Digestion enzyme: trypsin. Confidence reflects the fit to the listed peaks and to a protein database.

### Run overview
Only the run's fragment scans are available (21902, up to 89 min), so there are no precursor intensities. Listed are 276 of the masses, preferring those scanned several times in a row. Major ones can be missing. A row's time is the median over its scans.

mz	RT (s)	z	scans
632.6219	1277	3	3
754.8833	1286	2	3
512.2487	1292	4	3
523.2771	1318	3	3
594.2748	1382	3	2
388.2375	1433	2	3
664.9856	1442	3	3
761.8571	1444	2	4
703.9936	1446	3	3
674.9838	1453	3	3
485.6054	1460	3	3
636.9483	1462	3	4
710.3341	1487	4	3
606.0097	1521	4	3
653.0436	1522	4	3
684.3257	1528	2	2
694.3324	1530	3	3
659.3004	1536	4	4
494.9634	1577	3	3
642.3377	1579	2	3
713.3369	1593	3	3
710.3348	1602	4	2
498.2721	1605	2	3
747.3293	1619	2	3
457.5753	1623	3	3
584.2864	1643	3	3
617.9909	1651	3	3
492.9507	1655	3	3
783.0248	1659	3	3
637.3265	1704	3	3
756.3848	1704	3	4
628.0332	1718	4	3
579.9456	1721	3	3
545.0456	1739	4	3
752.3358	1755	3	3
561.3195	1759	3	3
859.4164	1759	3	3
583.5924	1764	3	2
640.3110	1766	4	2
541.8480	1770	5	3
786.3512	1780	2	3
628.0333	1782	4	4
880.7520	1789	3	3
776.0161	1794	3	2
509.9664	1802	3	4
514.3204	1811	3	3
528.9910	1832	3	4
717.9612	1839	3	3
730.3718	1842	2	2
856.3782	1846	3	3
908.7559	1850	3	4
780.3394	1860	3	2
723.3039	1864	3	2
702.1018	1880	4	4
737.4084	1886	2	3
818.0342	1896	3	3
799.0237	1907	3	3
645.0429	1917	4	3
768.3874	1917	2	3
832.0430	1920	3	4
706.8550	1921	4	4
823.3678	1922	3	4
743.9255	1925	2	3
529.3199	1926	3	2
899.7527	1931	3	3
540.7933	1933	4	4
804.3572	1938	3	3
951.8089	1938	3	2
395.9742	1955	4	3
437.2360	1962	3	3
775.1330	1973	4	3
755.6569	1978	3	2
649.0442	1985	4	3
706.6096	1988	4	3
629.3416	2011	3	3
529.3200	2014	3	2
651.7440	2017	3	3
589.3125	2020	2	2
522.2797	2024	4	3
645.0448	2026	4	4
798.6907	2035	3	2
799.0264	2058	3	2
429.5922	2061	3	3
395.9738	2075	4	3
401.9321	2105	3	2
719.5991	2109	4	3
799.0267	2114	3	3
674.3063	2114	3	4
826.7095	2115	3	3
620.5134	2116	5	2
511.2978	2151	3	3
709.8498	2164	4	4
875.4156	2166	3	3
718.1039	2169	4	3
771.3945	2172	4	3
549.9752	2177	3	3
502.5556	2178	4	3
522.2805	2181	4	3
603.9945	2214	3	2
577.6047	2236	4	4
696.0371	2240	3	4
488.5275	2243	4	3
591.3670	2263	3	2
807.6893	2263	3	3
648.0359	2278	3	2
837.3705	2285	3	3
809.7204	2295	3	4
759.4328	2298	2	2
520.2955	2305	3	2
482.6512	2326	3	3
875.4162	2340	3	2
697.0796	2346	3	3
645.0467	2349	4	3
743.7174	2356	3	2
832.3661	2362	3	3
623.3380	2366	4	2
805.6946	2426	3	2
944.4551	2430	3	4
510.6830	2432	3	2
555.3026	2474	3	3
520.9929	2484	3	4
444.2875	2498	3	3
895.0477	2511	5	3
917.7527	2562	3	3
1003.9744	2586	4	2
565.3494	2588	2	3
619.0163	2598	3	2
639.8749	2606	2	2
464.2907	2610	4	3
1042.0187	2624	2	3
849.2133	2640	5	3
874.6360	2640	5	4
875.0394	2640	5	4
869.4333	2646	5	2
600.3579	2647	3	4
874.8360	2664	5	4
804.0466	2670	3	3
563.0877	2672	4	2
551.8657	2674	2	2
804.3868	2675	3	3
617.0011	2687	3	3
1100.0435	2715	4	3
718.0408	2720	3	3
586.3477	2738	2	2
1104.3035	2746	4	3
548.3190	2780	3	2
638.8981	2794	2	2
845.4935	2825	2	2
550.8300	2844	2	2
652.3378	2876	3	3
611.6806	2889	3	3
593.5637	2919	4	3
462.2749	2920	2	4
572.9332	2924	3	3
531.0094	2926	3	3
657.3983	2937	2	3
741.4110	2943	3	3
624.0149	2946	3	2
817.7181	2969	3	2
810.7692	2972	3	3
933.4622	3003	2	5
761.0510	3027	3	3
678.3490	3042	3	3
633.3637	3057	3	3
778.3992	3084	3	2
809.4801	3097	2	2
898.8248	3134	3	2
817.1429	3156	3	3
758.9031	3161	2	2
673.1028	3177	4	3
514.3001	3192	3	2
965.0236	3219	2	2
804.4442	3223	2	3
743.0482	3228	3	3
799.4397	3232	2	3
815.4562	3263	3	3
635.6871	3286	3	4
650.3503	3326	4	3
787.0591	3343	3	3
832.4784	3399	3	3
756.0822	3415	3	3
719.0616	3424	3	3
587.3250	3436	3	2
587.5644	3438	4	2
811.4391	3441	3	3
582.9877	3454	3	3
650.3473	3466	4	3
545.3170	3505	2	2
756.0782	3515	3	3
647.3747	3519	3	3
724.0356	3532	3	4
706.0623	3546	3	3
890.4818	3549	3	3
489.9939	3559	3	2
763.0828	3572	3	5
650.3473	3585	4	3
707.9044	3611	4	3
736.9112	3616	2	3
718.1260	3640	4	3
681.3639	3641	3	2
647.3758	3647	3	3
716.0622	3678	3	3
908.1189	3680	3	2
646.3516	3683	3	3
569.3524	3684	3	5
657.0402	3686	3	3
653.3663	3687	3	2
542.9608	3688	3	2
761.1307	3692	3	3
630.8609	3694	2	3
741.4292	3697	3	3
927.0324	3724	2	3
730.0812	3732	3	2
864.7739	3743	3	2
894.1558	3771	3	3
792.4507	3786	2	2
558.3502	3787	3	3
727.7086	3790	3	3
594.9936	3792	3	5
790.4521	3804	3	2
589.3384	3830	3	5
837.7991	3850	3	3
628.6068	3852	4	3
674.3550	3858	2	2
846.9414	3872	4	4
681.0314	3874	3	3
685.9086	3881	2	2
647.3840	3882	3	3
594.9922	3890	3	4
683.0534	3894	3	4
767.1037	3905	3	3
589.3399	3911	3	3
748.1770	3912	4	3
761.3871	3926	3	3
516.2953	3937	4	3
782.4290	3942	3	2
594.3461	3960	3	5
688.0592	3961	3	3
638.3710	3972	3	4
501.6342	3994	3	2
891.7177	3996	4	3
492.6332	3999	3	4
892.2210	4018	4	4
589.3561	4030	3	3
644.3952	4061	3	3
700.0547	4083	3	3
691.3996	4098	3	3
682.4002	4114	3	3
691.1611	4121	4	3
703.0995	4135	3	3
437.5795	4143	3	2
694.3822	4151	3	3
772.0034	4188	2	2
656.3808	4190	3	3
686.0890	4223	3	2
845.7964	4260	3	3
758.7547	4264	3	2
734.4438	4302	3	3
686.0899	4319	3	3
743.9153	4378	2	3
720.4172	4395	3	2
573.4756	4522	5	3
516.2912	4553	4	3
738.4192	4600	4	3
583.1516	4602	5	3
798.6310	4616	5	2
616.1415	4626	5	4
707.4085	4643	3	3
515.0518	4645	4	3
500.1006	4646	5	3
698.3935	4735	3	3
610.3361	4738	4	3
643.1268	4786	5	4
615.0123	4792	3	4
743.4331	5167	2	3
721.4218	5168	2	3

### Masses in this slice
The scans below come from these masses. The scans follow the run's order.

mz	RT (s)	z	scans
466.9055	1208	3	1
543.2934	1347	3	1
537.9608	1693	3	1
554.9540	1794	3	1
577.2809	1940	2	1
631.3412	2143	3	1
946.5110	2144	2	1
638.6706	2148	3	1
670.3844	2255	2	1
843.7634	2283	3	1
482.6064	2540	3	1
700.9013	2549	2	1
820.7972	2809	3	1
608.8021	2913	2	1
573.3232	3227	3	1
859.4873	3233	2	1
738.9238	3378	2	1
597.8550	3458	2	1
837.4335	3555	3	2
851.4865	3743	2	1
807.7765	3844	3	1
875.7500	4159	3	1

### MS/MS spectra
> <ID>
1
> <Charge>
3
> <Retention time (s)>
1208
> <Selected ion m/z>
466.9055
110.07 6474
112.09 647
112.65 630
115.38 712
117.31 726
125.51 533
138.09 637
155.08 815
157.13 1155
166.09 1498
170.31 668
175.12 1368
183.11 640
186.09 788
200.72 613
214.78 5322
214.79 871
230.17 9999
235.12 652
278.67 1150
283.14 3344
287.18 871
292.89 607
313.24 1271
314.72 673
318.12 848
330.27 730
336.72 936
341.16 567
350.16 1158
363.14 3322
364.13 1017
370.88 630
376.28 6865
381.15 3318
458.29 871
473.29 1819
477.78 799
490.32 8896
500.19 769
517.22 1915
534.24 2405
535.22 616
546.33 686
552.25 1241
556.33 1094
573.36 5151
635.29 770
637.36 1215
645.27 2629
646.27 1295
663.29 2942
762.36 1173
Assignment: ENHPGQVM(+15.99)NK(+229.16) 99%
Interpreted peaks: [(110.07, "imm. H"), (155.08, "int PG"), (186.09, "int GQ"), (230.17, "intact tag"), (235.12, "int HP"), (283.14, "int PGQ"), (363.14, "b3-H2O"), (364.13, "b3-NH3"), (376.28, "y1"), (381.15, "b3"), (473.29, "y2-NH3"), (490.32, "y2"), (517.22, "b5-H2O"), (535.22, "b5"), (573.36, "y3-CH4SO"), (635.29, "a6"), (637.36, "y3"), (645.27, "b6-H2O"), (663.29, "b6"), (762.36, "b7")]

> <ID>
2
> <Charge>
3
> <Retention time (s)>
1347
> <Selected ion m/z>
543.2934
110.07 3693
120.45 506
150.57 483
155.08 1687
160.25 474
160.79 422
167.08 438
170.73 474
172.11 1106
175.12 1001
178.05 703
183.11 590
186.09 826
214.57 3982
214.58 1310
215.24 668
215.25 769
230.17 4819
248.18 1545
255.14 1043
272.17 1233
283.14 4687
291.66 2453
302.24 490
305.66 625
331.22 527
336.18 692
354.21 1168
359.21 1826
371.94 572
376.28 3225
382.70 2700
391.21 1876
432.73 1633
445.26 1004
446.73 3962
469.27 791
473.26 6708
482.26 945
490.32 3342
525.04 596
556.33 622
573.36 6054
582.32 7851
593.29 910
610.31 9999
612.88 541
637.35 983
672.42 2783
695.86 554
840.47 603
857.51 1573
Against scan 1, the neutral mass is about 229.16 Da heavier. Shared peaks include scan 1's y1, y2 and y3. Shifted by that mass: scan 1's b3 to 610.31.
Assignment: (+229.16)-ENHPGQVM(+15.99)NK(+229.16) 99%
Interpreted peaks: [(110.07, "imm. H"), (155.08, "int PG"), (186.09, "int GQ"), (230.17, "intact tag"), (283.14, "int PGQ"), (305.66, "b3^2"), (331.22, "a1"), (359.21, "b1"), (376.28, "y1"), (382.70, "b5^2"), (445.26, "a2"), (446.73, "b6^2"), (473.26, "b2"), (490.32, "y2"), (573.36, "y3-CH4SO"), (582.32, "a3"), (593.29, "b3-NH3"), (610.31, "b3"), (637.35, "y3"), (672.42, "y4-CH4SO"), (857.51, "y6-CH4SO")]

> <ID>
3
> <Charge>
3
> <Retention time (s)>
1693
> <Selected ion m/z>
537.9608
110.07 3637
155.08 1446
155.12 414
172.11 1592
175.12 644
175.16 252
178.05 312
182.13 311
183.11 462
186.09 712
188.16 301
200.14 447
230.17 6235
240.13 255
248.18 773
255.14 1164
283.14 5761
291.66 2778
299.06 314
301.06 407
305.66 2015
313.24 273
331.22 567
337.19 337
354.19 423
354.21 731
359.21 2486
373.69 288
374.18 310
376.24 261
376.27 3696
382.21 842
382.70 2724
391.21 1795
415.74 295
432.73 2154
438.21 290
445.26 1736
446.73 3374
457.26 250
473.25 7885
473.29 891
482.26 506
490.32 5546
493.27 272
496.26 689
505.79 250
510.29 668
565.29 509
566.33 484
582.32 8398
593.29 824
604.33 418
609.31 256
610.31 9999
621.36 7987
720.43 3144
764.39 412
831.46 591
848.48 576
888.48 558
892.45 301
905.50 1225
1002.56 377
Compared with scan 2, the neutral mass is about 16.00 Da lighter. Shared peaks include scan 2's b1, b2, b3, b3^2, b5^2, b6^2, y1 and y2. Moved by the same mass: that scan's y3 to 621.36.
Assignment: (+229.16)-ENHPGQVMNK(+229.16) 99%
Interpreted peaks: [(110.07, "imm. H"), (155.08, "int PG"), (186.09, "int GQ"), (230.17, "intact tag"), (283.14, "int PGQ"), (305.66, "b3^2"), (331.22, "a1"), (354.19, "b4^2"), (359.21, "b1"), (373.69, "b5-H2O^2"), (374.18, "b5-NH3^2"), (376.27, "y1"), (382.21, "int PGQV"), (382.70, "b5^2"), (438.21, "b6-NH3^2"), (445.26, "a2"), (446.73, "b6^2"), (473.25, "b2"), (473.29, "y2-NH3"), (490.32, "y2"), (493.27, "y7-NH3^2"), (496.26, "b7^2"), (582.32, "a3"), (593.29, "b3-NH3"), (604.33, "y3-NH3"), (610.31, "b3"), (621.36, "y3"), (720.43, "y4"), (764.39, "b5"), (831.46, "y5-NH3"), (848.48, "y5"), (888.48, "y6-NH3"), (892.45, "b6"), (905.50, "y6"), (1002.56, "y7")]

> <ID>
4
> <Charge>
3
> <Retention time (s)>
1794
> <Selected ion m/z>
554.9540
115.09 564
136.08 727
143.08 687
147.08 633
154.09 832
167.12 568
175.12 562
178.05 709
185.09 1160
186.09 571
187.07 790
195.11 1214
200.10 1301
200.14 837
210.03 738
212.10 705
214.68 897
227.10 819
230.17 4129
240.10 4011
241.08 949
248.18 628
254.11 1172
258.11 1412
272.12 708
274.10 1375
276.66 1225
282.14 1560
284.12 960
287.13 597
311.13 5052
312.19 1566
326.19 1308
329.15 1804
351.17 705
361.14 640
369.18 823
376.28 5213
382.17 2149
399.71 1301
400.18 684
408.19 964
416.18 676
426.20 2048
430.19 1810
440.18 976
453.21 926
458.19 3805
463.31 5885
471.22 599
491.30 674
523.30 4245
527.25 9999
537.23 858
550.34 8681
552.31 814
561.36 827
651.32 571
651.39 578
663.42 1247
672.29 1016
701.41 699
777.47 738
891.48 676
Assignment: EQAAAQESANLSSK(+229.16) 99%
Interpreted peaks: [(230.17, "intact tag"), (240.10, "b2-H2O"), (241.08, "b2-NH3"), (258.11, "b2"), (311.13, "b3-H2O"), (329.15, "b3"), (376.28, "y1"), (382.17, "b4-H2O"), (400.18, "b4"), (416.18, "int AQES"), (453.21, "b5-H2O"), (463.31, "y2"), (471.22, "b5"), (550.34, "y3"), (663.42, "y4"), (777.47, "y5")]

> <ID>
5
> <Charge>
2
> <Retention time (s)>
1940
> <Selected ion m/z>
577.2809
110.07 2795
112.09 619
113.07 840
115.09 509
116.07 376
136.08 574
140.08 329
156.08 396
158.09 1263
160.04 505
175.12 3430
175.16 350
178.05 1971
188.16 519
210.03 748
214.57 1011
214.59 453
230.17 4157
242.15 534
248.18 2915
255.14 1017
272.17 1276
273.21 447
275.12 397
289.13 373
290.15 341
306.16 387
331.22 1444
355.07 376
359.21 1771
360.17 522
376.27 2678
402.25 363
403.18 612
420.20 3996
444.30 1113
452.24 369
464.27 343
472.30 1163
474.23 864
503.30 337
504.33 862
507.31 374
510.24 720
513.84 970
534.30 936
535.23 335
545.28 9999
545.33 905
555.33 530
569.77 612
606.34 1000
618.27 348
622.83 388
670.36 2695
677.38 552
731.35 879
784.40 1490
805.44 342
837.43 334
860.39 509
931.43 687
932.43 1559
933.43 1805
Assignment: (+229.16)-ELM(+15.99)DNMR 99%
Interpreted peaks: [(112.09, "imm. R-NH3"), (158.09, "y1-NH3"), (175.12, "y1"), (230.17, "intact tag"), (289.13, "y2-NH3"), (306.16, "y2"), (331.22, "a1"), (359.21, "b1"), (403.18, "y3-NH3"), (420.20, "y3"), (444.30, "a2"), (472.30, "b2"), (535.23, "y4"), (545.28, "precursor-CH4SO^2"), (555.33, "b3-CH4SO"), (618.27, "y5-CH4SO"), (670.36, "b4-CH4SO"), (731.35, "y6-CH4SO"), (784.40, "b5-CH4SO")]

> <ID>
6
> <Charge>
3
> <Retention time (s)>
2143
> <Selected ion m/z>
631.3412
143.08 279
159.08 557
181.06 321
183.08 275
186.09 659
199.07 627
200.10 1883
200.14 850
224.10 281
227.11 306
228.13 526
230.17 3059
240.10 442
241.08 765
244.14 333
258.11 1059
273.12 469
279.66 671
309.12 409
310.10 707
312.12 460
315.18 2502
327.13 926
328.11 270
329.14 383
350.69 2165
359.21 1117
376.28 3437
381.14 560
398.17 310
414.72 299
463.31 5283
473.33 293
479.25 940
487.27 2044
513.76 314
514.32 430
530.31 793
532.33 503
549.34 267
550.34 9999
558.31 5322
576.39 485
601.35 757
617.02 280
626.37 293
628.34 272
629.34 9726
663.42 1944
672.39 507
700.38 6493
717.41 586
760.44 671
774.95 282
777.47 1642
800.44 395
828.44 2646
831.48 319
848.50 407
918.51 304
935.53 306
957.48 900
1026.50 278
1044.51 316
Against scan 4, the neutral mass is about 229.16 Da heavier. Recurring here: that scan's y1, y2, y3, y4 and y5. Shifted by that mass: that scan's b2 to 487.27, b3 to 558.31, b4 to 629.34, b5 to 700.38.
Assignment: (+229.16)-EQAAAQESANLSSK(+229.16) 99%
Interpreted peaks: [(143.08, "int AA"), (159.08, "int SA"), (186.09, "int AN"), (200.10, "int QA"), (200.14, "int NL-CO"), (228.13, "int NL"), (230.17, "intact tag"), (240.10, "int QE-H2O"), (258.11, "int QE"), (273.12, "int SAN"), (329.14, "int AQE"), (359.21, "b1"), (376.28, "y1"), (463.31, "y2"), (487.27, "b2"), (530.31, "a3"), (532.33, "y3-H2O"), (550.34, "y3"), (558.31, "b3"), (601.35, "a4"), (629.34, "b4"), (663.42, "y4"), (672.39, "a5"), (700.38, "b5"), (760.44, "y5-NH3"), (777.47, "y5"), (800.44, "a6"), (828.44, "b6"), (831.48, "y6-NH3"), (848.50, "y6"), (918.51, "y7-NH3"), (935.53, "y7"), (957.48, "b7"), (1026.50, "b8-H2O"), (1044.51, "b8")]

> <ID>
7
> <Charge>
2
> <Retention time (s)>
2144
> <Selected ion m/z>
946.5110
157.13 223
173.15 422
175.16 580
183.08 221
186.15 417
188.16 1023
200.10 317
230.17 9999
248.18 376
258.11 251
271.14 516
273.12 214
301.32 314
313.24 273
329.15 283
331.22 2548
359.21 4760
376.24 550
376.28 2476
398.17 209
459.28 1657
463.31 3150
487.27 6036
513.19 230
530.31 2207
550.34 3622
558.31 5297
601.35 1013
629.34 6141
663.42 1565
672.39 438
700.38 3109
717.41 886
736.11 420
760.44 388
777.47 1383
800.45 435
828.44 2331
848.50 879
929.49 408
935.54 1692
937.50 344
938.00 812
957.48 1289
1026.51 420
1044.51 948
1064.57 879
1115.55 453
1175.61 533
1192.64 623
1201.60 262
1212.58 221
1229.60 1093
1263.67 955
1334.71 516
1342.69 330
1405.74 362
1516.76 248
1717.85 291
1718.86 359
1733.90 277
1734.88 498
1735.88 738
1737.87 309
Same neutral mass as scan 6, at another charge and at about the same time. Recurring here: scan 6's b8, y1, y2, y3, y4, y5, y6 and y7.
Assignment: (+229.16)-EQAAAQESANLSSK(+229.16) 99%
Interpreted peaks: [(200.10, "int QA"), (230.17, "intact tag"), (258.11, "int QE"), (271.14, "int QAA"), (273.12, "int SAN"), (329.15, "int AQE"), (331.22, "a1"), (359.21, "b1"), (376.28, "y1"), (459.28, "a2"), (463.31, "y2"), (487.27, "b2"), (530.31, "a3"), (550.34, "y3"), (558.31, "b3"), (601.35, "a4"), (629.34, "b4"), (663.42, "y4"), (672.39, "a5"), (700.38, "b5"), (760.44, "y5-NH3"), (777.47, "y5"), (800.45, "a6"), (828.44, "b6"), (848.50, "y6"), (929.49, "a7"), (935.54, "y7"), (937.50, "precursor-H2O^2"), (938.00, "precursor-NH3^2"), (957.48, "b7"), (1026.51, "b8-H2O"), (1044.51, "b8"), (1064.57, "y8"), (1115.55, "b9"), (1175.61, "y9-NH3"), (1192.64, "y9"), (1201.60, "a10"), (1229.60, "b10"), (1263.67, "y10"), (1334.71, "y11"), (1342.69, "b11"), (1405.74, "y12")]

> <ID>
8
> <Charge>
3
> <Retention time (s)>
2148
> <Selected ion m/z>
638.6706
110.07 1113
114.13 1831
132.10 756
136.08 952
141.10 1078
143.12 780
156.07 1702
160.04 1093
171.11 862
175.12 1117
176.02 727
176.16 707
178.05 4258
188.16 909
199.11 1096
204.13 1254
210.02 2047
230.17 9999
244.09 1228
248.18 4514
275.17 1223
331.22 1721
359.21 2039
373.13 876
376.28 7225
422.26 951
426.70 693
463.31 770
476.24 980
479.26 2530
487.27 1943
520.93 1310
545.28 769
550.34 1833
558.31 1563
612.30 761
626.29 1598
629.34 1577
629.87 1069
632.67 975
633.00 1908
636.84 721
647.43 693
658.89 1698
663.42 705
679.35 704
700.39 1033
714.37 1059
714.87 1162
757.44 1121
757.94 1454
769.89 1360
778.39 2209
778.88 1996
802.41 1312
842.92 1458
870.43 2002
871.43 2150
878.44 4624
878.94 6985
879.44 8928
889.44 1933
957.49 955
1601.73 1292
Assignment: no reliable match

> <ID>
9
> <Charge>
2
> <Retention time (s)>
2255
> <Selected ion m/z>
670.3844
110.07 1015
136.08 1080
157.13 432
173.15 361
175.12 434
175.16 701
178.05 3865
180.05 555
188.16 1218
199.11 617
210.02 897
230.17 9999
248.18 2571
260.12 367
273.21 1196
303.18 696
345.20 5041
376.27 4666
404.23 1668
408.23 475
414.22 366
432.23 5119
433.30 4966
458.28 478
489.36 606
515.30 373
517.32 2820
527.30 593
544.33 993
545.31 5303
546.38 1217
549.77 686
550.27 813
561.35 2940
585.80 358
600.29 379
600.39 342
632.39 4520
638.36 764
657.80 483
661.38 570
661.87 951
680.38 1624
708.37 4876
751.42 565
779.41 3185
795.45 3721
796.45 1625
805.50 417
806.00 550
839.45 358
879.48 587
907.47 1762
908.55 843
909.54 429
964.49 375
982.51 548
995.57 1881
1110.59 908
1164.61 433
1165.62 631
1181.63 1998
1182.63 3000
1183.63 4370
Assignment: (+229.16)-DSLYAQGK(+229.16) 99%
Interpreted peaks: [(136.08, "imm. Y"), (230.17, "intact tag"), (345.20, "b1"), (376.27, "y1"), (404.23, "a2"), (414.22, "b2-H2O"), (432.23, "b2"), (433.30, "y2"), (517.32, "a3"), (527.30, "b3-H2O"), (544.33, "y3-NH3"), (545.31, "b3"), (561.35, "y3"), (632.39, "y4"), (661.38, "precursor-H2O^2"), (661.87, "precursor-NH3^2"), (680.38, "a4"), (708.37, "b4"), (751.42, "a5"), (779.41, "b5"), (795.45, "y5"), (879.48, "a6"), (907.47, "b6"), (964.49, "b7"), (995.57, "y7")]

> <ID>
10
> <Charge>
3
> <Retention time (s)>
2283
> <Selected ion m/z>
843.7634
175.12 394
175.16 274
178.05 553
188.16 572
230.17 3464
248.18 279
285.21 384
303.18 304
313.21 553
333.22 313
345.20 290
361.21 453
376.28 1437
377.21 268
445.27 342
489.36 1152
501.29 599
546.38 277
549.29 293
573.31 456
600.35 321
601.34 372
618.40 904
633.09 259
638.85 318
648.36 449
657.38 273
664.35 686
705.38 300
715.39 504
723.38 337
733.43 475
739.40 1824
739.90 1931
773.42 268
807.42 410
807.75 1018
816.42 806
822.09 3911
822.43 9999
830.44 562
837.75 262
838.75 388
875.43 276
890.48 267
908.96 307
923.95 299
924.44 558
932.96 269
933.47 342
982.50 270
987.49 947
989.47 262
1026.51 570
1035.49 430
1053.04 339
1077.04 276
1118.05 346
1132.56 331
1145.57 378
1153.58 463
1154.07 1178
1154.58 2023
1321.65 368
Assignment: (+229.16)-MTSVGSQDTTGPM(+15.99)TRDELK(+229.16) picked at isotope +1 85%
Interpreted peaks: [(230.17, "intact tag"), (333.22, "a1"), (361.21, "b1"), (376.28, "y1"), (445.27, "y5^2"), (489.36, "y2"), (549.29, "b3"), (618.40, "y3"), (648.36, "b4"), (705.38, "b5"), (733.43, "y4"), (822.09, "precursor-CH4SO^3"), (822.43, "precursor-CH4SO^3 M+1"), (837.75, "precursor-NH3^3"), (1035.49, "b8")]

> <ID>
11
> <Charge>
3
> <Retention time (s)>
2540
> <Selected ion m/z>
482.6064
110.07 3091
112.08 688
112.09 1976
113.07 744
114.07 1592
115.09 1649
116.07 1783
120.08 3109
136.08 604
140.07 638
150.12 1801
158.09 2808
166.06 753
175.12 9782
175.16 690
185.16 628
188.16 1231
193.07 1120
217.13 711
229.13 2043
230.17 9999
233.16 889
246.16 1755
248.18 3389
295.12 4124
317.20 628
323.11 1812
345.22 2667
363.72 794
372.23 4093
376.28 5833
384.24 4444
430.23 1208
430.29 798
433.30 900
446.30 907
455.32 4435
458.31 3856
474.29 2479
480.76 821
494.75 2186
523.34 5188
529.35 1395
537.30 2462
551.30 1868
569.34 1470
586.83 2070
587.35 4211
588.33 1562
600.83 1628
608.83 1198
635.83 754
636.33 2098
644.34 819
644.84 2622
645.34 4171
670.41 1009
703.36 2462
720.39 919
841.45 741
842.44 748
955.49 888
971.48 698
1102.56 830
Assignment: (+229.16)-PFNDRELVAR 99%
Interpreted peaks: [(112.09, "imm. R-NH3"), (120.08, "imm. F"), (158.09, "y1-NH3"), (175.12, "y1"), (229.13, "y2-NH3"), (230.17, "intact tag"), (246.16, "y2"), (345.22, "y3"), (363.72, "y6-NH3^2"), (372.23, "y6^2"), (430.23, "b5^2"), (446.30, "a2"), (458.31, "y4"), (474.29, "b2"), (494.75, "b6^2"), (551.30, "b7^2"), (569.34, "y5-H2O"), (587.35, "y5"), (588.33, "b3"), (600.83, "b8^2"), (703.36, "b4"), (841.45, "b5-H2O"), (842.44, "b5-NH3"), (955.49, "y8-NH3"), (971.48, "b6-NH3"), (1102.56, "y9-NH3")]

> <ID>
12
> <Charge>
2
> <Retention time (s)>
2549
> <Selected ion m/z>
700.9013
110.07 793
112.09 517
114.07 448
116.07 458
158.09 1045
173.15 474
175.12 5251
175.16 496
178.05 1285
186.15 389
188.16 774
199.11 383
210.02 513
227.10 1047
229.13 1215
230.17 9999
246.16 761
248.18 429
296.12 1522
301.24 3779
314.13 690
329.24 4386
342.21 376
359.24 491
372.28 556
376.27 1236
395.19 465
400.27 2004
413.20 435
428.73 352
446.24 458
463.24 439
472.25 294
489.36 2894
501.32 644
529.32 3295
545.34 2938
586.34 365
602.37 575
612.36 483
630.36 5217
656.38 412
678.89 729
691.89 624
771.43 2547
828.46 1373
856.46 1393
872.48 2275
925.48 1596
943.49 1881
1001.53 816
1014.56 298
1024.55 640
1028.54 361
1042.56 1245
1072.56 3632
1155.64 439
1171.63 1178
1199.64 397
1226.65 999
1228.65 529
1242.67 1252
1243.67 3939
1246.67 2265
Assignment: (+229.16)-VAETPESVIAR 99%
Interpreted peaks: [(112.09, "imm. R-NH3"), (158.09, "y1-NH3"), (175.12, "y1"), (199.11, "int TP"), (227.10, "int PE"), (229.13, "y2-NH3"), (230.17, "intact tag"), (246.16, "y2"), (296.12, "int PES-H2O"), (301.24, "a1"), (314.13, "int PES"), (329.24, "b1"), (342.21, "y3-NH3"), (359.24, "y3"), (372.28, "a2"), (400.27, "b2"), (413.20, "int PESV"), (501.32, "a3"), (529.32, "b3"), (545.34, "y5"), (602.37, "a4"), (612.36, "b4-H2O"), (630.36, "b4"), (691.89, "precursor-H2O^2"), (771.43, "y7"), (828.46, "a6"), (856.46, "b6"), (872.48, "y8"), (925.48, "b7-H2O"), (943.49, "b7"), (1001.53, "y9"), (1014.56, "a8"), (1024.55, "b8-H2O"), (1042.56, "b8"), (1072.56, "y10"), (1155.64, "b9")]

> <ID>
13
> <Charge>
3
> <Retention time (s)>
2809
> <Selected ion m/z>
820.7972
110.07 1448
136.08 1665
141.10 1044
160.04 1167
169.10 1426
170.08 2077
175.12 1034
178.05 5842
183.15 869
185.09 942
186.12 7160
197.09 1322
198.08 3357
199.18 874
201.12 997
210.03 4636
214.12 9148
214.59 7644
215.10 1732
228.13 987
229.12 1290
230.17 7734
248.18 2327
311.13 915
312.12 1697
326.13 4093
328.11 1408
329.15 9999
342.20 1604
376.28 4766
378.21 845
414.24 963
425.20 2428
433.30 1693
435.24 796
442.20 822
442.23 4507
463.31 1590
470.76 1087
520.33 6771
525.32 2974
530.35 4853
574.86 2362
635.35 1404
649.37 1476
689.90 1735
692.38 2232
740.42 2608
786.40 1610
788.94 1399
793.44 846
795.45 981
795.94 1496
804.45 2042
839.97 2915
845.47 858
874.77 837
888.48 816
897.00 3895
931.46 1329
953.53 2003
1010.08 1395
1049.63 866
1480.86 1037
Assignment: NVDIILNAQTTEVK(+229.16)GDGSK(+229.16) 99%
Interpreted peaks: [(186.12, "a2"), (197.09, "b2-NH3"), (201.12, "int DI-CO"), (214.12, "b2"), (215.10, "int VD"), (228.13, "int LN"), (229.12, "int DI"), (230.17, "intact tag"), (311.13, "b3-H2O"), (312.12, "b3-NH3"), (329.15, "b3"), (342.20, "int DII"), (376.28, "y1"), (414.24, "a4"), (425.20, "b4-NH3"), (442.23, "b4"), (463.31, "y2"), (520.33, "y3"), (525.32, "y6^2"), (574.86, "y7^2"), (635.35, "y4"), (689.90, "y9^2"), (692.38, "y5"), (740.42, "y10^2"), (795.45, "y11-H2O^2"), (795.94, "y11-NH3^2"), (804.45, "y11^2"), (839.97, "y12^2"), (888.48, "y13-NH3^2"), (897.00, "y13^2"), (953.53, "y14^2"), (1010.08, "y15^2"), (1049.63, "y6")]

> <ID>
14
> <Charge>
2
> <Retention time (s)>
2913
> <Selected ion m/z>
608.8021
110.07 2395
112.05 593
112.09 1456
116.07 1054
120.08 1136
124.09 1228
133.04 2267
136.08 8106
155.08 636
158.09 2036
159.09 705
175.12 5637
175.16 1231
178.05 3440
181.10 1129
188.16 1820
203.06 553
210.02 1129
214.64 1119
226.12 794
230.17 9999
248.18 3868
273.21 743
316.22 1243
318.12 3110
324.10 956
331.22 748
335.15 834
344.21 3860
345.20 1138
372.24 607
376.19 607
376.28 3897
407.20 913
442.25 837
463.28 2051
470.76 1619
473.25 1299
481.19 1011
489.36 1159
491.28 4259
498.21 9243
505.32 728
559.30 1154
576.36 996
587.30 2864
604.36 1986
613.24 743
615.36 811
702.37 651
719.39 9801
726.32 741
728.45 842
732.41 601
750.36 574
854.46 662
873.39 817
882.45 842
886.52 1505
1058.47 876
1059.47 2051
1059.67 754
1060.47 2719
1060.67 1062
Assignment: (+229.16)-NFLDYC(+57.02)R 99%
Interpreted peaks: [(112.09, "imm. R-NH3"), (120.08, "imm. F"), (133.04, "imm. C(cam)"), (136.08, "imm. Y"), (158.09, "y1-NH3"), (175.12, "y1"), (230.17, "intact tag"), (316.22, "a1"), (318.12, "y2-NH3"), (324.10, "int YC(+57.02)"), (335.15, "y2"), (344.21, "b1"), (376.19, "int FLD"), (463.28, "a2"), (481.19, "y3-NH3"), (491.28, "b2"), (498.21, "y3"), (604.36, "b3"), (613.24, "y4"), (702.37, "b4-NH3"), (719.39, "b4"), (726.32, "y5"), (854.46, "a5"), (873.39, "y6"), (882.45, "b5")]
Probably mixed in: (+229.16)-DQNYPGAIAIHHPNVAEK(+229.16) [z=4] - y1 376.28, b2 473.25, y2 505.32, y3 576.36, b3 587.30, b4 750.36, y6 886.52

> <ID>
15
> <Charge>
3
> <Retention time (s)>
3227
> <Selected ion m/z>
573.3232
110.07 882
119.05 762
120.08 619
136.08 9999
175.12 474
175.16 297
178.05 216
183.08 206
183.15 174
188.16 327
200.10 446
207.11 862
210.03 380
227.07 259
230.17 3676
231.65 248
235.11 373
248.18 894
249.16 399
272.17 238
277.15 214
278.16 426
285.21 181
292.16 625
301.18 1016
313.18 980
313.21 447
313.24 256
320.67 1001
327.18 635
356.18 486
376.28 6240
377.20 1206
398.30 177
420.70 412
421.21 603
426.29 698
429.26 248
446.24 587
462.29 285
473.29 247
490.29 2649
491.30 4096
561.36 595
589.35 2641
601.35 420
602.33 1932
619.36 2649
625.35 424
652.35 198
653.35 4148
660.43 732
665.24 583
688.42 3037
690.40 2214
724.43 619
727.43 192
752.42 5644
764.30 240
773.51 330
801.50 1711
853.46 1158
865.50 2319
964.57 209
Assignment: (+229.16)-M(+15.99)LYVIYAQDK(+229.16) 99%
Interpreted peaks: [(136.08, "imm. Y"), (200.10, "int AQ"), (207.11, "int YA-CO"), (230.17, "intact tag"), (235.11, "int YA"), (249.16, "int LY-CO"), (277.15, "int LY"), (301.18, "y3-H2O^2"), (376.28, "y1"), (377.20, "b1"), (426.29, "b2-CH4SO"), (462.29, "a2"), (473.29, "y2-H2O"), (490.29, "b2"), (491.30, "y2"), (589.35, "b3-CH4SO"), (601.35, "y3-H2O"), (602.33, "y3-NH3"), (619.36, "y3"), (625.35, "a3"), (653.35, "b3"), (688.42, "b4-CH4SO"), (690.40, "y4"), (724.43, "a4"), (752.42, "b4"), (801.50, "b5-CH4SO"), (853.46, "y5"), (865.50, "b5"), (964.57, "b6-CH4SO")]

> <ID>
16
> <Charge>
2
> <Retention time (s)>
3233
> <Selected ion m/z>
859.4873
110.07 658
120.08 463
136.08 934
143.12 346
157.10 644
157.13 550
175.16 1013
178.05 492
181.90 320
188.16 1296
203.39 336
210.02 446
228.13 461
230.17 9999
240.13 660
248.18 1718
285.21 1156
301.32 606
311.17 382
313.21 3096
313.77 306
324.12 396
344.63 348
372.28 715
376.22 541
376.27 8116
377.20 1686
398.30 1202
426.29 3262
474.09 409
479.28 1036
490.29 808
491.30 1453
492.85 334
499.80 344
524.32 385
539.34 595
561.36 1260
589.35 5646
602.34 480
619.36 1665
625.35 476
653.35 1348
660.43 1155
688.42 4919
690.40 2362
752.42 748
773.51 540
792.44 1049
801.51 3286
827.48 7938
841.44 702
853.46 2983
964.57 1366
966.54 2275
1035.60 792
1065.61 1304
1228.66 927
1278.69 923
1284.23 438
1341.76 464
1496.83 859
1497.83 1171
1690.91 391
The same neutral mass as scan 15, at another charge and at about the same time. The peaks in common include scan 15's b2, b3, b4, y1, y2, y3, y4 and y5.
Assignment: (+229.16)-M(+15.99)LYVIYAQDK(+229.16) 99%
Interpreted peaks: [(136.08, "imm. Y"), (230.17, "intact tag"), (376.22, "int LYV"), (376.27, "y1"), (377.20, "b1"), (426.29, "b2-CH4SO"), (490.29, "b2"), (491.30, "y2"), (589.35, "b3-CH4SO"), (602.34, "y3-NH3"), (619.36, "y3"), (625.35, "a3"), (653.35, "b3"), (688.42, "b4-CH4SO"), (690.40, "y4"), (752.42, "b4"), (801.51, "b5-CH4SO"), (827.48, "precursor-CH4SO^2"), (853.46, "y5"), (964.57, "b6-CH4SO"), (966.54, "y6"), (1035.60, "b7-CH4SO"), (1065.61, "y7"), (1278.69, "b9-CH4SO"), (1341.76, "y9")]

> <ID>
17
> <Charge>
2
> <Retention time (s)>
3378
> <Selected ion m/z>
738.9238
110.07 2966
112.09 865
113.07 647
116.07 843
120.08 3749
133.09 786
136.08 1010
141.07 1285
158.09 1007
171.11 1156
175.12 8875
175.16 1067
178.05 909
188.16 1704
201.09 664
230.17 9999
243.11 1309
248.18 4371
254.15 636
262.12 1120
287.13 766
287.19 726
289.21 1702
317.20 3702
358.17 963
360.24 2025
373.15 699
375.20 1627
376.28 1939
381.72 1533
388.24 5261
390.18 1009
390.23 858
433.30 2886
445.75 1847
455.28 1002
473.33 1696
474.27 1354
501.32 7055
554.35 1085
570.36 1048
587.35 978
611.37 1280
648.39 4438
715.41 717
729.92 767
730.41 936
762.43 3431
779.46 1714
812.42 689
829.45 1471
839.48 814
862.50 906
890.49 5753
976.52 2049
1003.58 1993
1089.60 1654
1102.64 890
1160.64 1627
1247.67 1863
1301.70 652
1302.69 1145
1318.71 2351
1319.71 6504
Assignment: (+229.16)-SALFNQIVAER 99%
Interpreted peaks: [(112.09, "imm. R-NH3"), (120.08, "imm. F"), (158.09, "y1-NH3"), (171.11, "int VA"), (175.12, "y1"), (201.09, "int AE"), (230.17, "intact tag"), (243.11, "int NQ"), (262.12, "int FN"), (287.13, "y2-NH3"), (289.21, "a1"), (317.20, "b1"), (358.17, "y3-NH3"), (360.24, "a2"), (375.20, "y3"), (388.24, "b2"), (390.18, "int FNQ"), (473.33, "a3"), (474.27, "y4"), (501.32, "b3"), (587.35, "y5"), (648.39, "b4"), (715.41, "y6"), (729.92, "precursor-H2O^2"), (730.41, "precursor-NH3^2"), (762.43, "b5"), (812.42, "y7-NH3"), (829.45, "y7"), (862.50, "a6"), (890.49, "b6"), (976.52, "y8"), (1003.58, "b7"), (1089.60, "y9"), (1102.64, "b8"), (1160.64, "y10")]

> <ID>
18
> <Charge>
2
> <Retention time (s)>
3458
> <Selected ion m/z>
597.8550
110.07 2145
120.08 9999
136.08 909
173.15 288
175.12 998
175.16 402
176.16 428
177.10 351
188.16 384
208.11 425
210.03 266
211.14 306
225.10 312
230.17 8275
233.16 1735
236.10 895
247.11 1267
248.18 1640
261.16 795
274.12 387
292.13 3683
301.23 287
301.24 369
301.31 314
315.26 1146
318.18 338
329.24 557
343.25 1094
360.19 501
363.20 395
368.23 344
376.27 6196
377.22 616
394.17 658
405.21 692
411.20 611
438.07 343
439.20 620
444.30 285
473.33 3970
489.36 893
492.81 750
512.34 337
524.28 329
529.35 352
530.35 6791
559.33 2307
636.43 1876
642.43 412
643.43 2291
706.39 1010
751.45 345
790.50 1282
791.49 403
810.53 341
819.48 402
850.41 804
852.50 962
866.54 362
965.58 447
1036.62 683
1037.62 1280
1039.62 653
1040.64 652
Assignment: SGFIFIGPK(+229.16) 99%
Interpreted peaks: [(120.08, "imm. F"), (230.17, "intact tag"), (233.16, "int FI-CO"), (261.16, "int FI"), (274.12, "b3-H2O"), (292.13, "b3"), (318.18, "int GFI"), (376.27, "y1"), (377.22, "a4"), (405.21, "b4"), (473.33, "y2"), (512.34, "y3-H2O"), (530.35, "y3"), (643.43, "y4"), (790.50, "y5")]

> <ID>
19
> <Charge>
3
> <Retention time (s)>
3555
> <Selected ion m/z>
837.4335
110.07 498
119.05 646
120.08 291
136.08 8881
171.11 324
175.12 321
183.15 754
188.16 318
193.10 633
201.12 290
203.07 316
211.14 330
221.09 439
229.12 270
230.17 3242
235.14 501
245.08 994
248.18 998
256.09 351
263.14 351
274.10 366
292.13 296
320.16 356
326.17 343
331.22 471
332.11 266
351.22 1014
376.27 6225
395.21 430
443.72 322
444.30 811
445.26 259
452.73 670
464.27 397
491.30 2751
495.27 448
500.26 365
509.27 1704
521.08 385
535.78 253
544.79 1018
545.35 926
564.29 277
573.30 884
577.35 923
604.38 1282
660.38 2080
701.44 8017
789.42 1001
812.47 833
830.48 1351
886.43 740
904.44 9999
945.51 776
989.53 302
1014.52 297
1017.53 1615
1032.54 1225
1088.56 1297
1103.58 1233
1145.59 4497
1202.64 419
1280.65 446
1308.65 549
Assignment: (+229.16)-TLTDEDIAGYVASDEPLDK(+229.16) 99%
Interpreted peaks: [(136.08, "imm. Y"), (171.11, "int VA"), (183.15, "int PL-CO"), (193.10, "int GY-CO"), (201.12, "int DI-CO"), (203.07, "int SD"), (211.14, "int PL"), (221.09, "int GY"), (229.12, "int DI"), (230.17, "intact tag"), (235.14, "int YV-CO"), (245.08, "int DE"), (256.09, "int ASD-H2O"), (263.14, "int YV"), (274.10, "int ASD"), (292.13, "int AGY"), (320.16, "int GYV"), (326.17, "int PLD"), (331.22, "b1"), (332.11, "int SDE"), (351.22, "y4^2"), (376.27, "y1"), (444.30, "b2"), (491.30, "y2"), (545.35, "b3"), (604.38, "y3"), (660.38, "b4"), (701.44, "y4"), (789.42, "b5"), (812.47, "y5-H2O"), (830.48, "y5"), (886.43, "b6-H2O"), (904.44, "b6"), (945.51, "y6"), (989.53, "a7"), (1014.52, "y7-H2O"), (1017.53, "b7"), (1032.54, "y7"), (1088.56, "b8"), (1103.58, "y8"), (1145.59, "b9"), (1202.64, "y9"), (1280.65, "a10"), (1308.65, "b10")]

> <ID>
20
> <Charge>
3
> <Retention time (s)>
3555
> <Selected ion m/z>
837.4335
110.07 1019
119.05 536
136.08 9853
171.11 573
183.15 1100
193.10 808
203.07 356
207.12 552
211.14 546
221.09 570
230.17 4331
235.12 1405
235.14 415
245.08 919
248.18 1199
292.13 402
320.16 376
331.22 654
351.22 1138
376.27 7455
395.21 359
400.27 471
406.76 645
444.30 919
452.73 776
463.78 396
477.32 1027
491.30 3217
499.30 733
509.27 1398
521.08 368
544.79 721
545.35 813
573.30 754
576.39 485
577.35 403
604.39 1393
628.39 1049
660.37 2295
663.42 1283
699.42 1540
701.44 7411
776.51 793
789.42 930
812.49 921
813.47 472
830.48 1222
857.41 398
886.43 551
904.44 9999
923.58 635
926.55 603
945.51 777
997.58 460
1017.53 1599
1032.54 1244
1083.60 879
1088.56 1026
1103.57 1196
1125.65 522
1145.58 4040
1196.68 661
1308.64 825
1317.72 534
Same precursor as scan 19 and at about the same time. Shared peaks include that scan's y2, y3, y4, y4^2, y5, y6, y7 and y8.
Assignment: (+229.16)-TLTDEDIAGYVASDEPLDK(+229.16) 99%
Interpreted peaks: [(136.08, "imm. Y"), (171.11, "int VA"), (183.15, "int PL-CO"), (193.10, "int GY-CO"), (203.07, "int SD"), (211.14, "int PL"), (221.09, "int GY"), (230.17, "intact tag"), (245.08, "int DE"), (292.13, "int AGY"), (320.16, "int GYV"), (331.22, "b1"), (351.22, "y4^2"), (376.27, "y1"), (444.30, "b2"), (491.30, "y2"), (545.35, "b3"), (604.39, "y3"), (660.37, "b4"), (701.44, "y4"), (789.42, "b5"), (830.48, "y5"), (886.43, "b6-H2O"), (904.44, "b6"), (945.51, "y6"), (1017.53, "b7"), (1032.54, "y7"), (1088.56, "b8"), (1103.57, "y8"), (1145.58, "b9"), (1308.64, "b10")]

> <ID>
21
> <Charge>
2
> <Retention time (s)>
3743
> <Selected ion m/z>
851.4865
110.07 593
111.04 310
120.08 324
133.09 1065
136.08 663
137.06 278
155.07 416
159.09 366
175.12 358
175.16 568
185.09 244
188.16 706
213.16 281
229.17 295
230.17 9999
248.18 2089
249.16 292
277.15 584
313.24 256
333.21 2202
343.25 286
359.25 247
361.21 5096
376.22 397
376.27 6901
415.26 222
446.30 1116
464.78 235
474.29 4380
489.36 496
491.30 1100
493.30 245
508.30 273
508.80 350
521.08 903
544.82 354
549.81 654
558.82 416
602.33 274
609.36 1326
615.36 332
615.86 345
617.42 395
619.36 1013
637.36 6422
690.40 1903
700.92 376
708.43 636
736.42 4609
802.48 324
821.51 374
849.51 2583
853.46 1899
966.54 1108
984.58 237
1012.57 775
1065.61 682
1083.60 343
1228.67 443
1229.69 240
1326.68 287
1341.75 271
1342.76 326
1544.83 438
Against scan 15, this peptide measures about 15.99 Da lighter. Recurring here: that scan's y1, y2, y3, y4 and y5. Shifted by that mass: that scan's b1 to 361.21, b2 to 474.29, b3 to 637.36, b4 to 736.42, b5 to 849.51.
Assignment: (+229.16)-MLYVIYAQDK(+229.16) 99%
Interpreted peaks: [(136.08, "imm. Y"), (213.16, "int VI"), (230.17, "intact tag"), (249.16, "int LY-CO"), (277.15, "int LY"), (333.21, "a1"), (359.25, "y1-NH3"), (361.21, "b1"), (376.22, "int LYV"), (376.27, "y1"), (446.30, "a2"), (474.29, "b2"), (491.30, "y2"), (602.33, "y3-NH3"), (609.36, "a3"), (619.36, "y3"), (637.36, "b3"), (690.40, "y4"), (708.43, "a4"), (736.42, "b4"), (821.51, "a5"), (849.51, "b5"), (853.46, "y5"), (966.54, "y6"), (984.58, "a6"), (1012.57, "b6"), (1065.61, "y7"), (1083.60, "b7"), (1228.67, "y8"), (1326.68, "b9"), (1341.75, "y9")]

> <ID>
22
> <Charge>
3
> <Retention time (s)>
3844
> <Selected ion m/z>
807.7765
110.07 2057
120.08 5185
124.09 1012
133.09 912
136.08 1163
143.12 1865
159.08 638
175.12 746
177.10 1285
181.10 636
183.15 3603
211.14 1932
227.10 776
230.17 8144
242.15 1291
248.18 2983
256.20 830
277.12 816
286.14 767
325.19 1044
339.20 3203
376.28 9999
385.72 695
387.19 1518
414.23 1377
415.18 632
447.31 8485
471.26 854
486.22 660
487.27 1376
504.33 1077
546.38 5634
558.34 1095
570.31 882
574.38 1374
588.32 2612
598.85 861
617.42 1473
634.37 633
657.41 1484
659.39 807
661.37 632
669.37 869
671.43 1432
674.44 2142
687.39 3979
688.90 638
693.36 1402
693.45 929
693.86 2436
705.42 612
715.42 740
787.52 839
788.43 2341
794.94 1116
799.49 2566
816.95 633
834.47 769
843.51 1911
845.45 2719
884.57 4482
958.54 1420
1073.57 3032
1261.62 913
Assignment: (+229.16)-EGATVTGLDMGFEPLQVAK(+229.16) 99%
Interpreted peaks: [(120.08, "imm. F"), (159.08, "int TG"), (183.15, "int PL-CO"), (211.14, "int PL"), (227.10, "int EP"), (230.17, "intact tag"), (242.15, "int LQ"), (277.12, "int FE"), (286.14, "int GLD"), (339.20, "int PLQ"), (376.28, "y1"), (387.19, "int TGLD"), (447.31, "y2"), (487.27, "b3"), (546.38, "y3"), (570.31, "b4-H2O"), (588.32, "b4"), (657.41, "y4-NH3"), (659.39, "a5"), (669.37, "b5-H2O"), (674.44, "y4"), (687.39, "b5"), (787.52, "y5"), (788.43, "b6"), (845.45, "b7"), (884.57, "y6"), (958.54, "b8"), (1073.57, "b9"), (1261.62, "b11")]

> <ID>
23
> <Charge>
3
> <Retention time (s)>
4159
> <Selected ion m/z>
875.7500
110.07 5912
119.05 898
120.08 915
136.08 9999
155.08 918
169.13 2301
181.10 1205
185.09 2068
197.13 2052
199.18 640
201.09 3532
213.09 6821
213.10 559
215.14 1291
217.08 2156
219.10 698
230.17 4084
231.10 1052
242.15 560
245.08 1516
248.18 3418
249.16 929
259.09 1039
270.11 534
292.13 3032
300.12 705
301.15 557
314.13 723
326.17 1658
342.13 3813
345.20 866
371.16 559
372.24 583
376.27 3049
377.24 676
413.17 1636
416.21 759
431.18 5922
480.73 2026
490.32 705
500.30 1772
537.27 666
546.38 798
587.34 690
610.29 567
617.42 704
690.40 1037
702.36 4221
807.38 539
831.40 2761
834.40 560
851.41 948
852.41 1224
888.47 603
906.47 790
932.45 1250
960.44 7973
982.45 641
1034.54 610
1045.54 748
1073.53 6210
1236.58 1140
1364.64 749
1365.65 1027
Assignment: (+229.16)-AAQSDEELYQIITDTEGTPDEA 99%
Interpreted peaks: [(136.08, "imm. Y"), (201.09, "y2-H2O"), (219.10, "y2"), (230.17, "intact tag"), (314.13, "int TPD"), (342.13, "int PDE"), (371.16, "int GTPD"), (372.24, "b2"), (413.17, "y4-H2O"), (431.18, "y4"), (500.30, "b3"), (587.34, "b4"), (702.36, "b5"), (831.40, "b6"), (932.45, "a7"), (960.44, "b7"), (1045.54, "a8"), (1073.53, "b8"), (1236.58, "b9"), (1364.64, "b10"), (1365.65, "b10 M+1")]

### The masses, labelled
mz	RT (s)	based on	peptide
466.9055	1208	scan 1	ENHPGQVM(+15.99)NK(+229.16)
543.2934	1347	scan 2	(+229.16)-ENHPGQVM(+15.99)NK(+229.16)
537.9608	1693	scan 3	(+229.16)-ENHPGQVMNK(+229.16)
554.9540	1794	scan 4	EQAAAQESANLSSK(+229.16)
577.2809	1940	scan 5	(+229.16)-ELM(+15.99)DNMR
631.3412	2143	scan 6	(+229.16)-EQAAAQESANLSSK(+229.16)
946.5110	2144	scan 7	(+229.16)-EQAAAQESANLSSK(+229.16)
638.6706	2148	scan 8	unknown
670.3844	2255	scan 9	(+229.16)-DSLYAQGK(+229.16)
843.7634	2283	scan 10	(+229.16)-MTSVGSQDTTGPM(+15.99)TRDELK(+229.16) picked at isotope +1
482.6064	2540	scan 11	(+229.16)-PFNDRELVAR
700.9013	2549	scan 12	(+229.16)-VAETPESVIAR
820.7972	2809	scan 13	NVDIILNAQTTEVK(+229.16)GDGSK(+229.16)
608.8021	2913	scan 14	(+229.16)-NFLDYC(+57.02)R
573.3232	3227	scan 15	(+229.16)-M(+15.99)LYVIYAQDK(+229.16)
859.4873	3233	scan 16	(+229.16)-M(+15.99)LYVIYAQDK(+229.16)
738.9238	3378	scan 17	(+229.16)-SALFNQIVAER
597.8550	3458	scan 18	SGFIFIGPK(+229.16)
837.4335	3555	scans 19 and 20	(+229.16)-TLTDEDIAGYVASDEPLDK(+229.16)
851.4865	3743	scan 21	(+229.16)-MLYVIYAQDK(+229.16)
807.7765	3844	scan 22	(+229.16)-EGATVTGLDMGFEPLQVAK(+229.16)
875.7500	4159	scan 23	(+229.16)-AAQSDEELYQIITDTEGTPDEA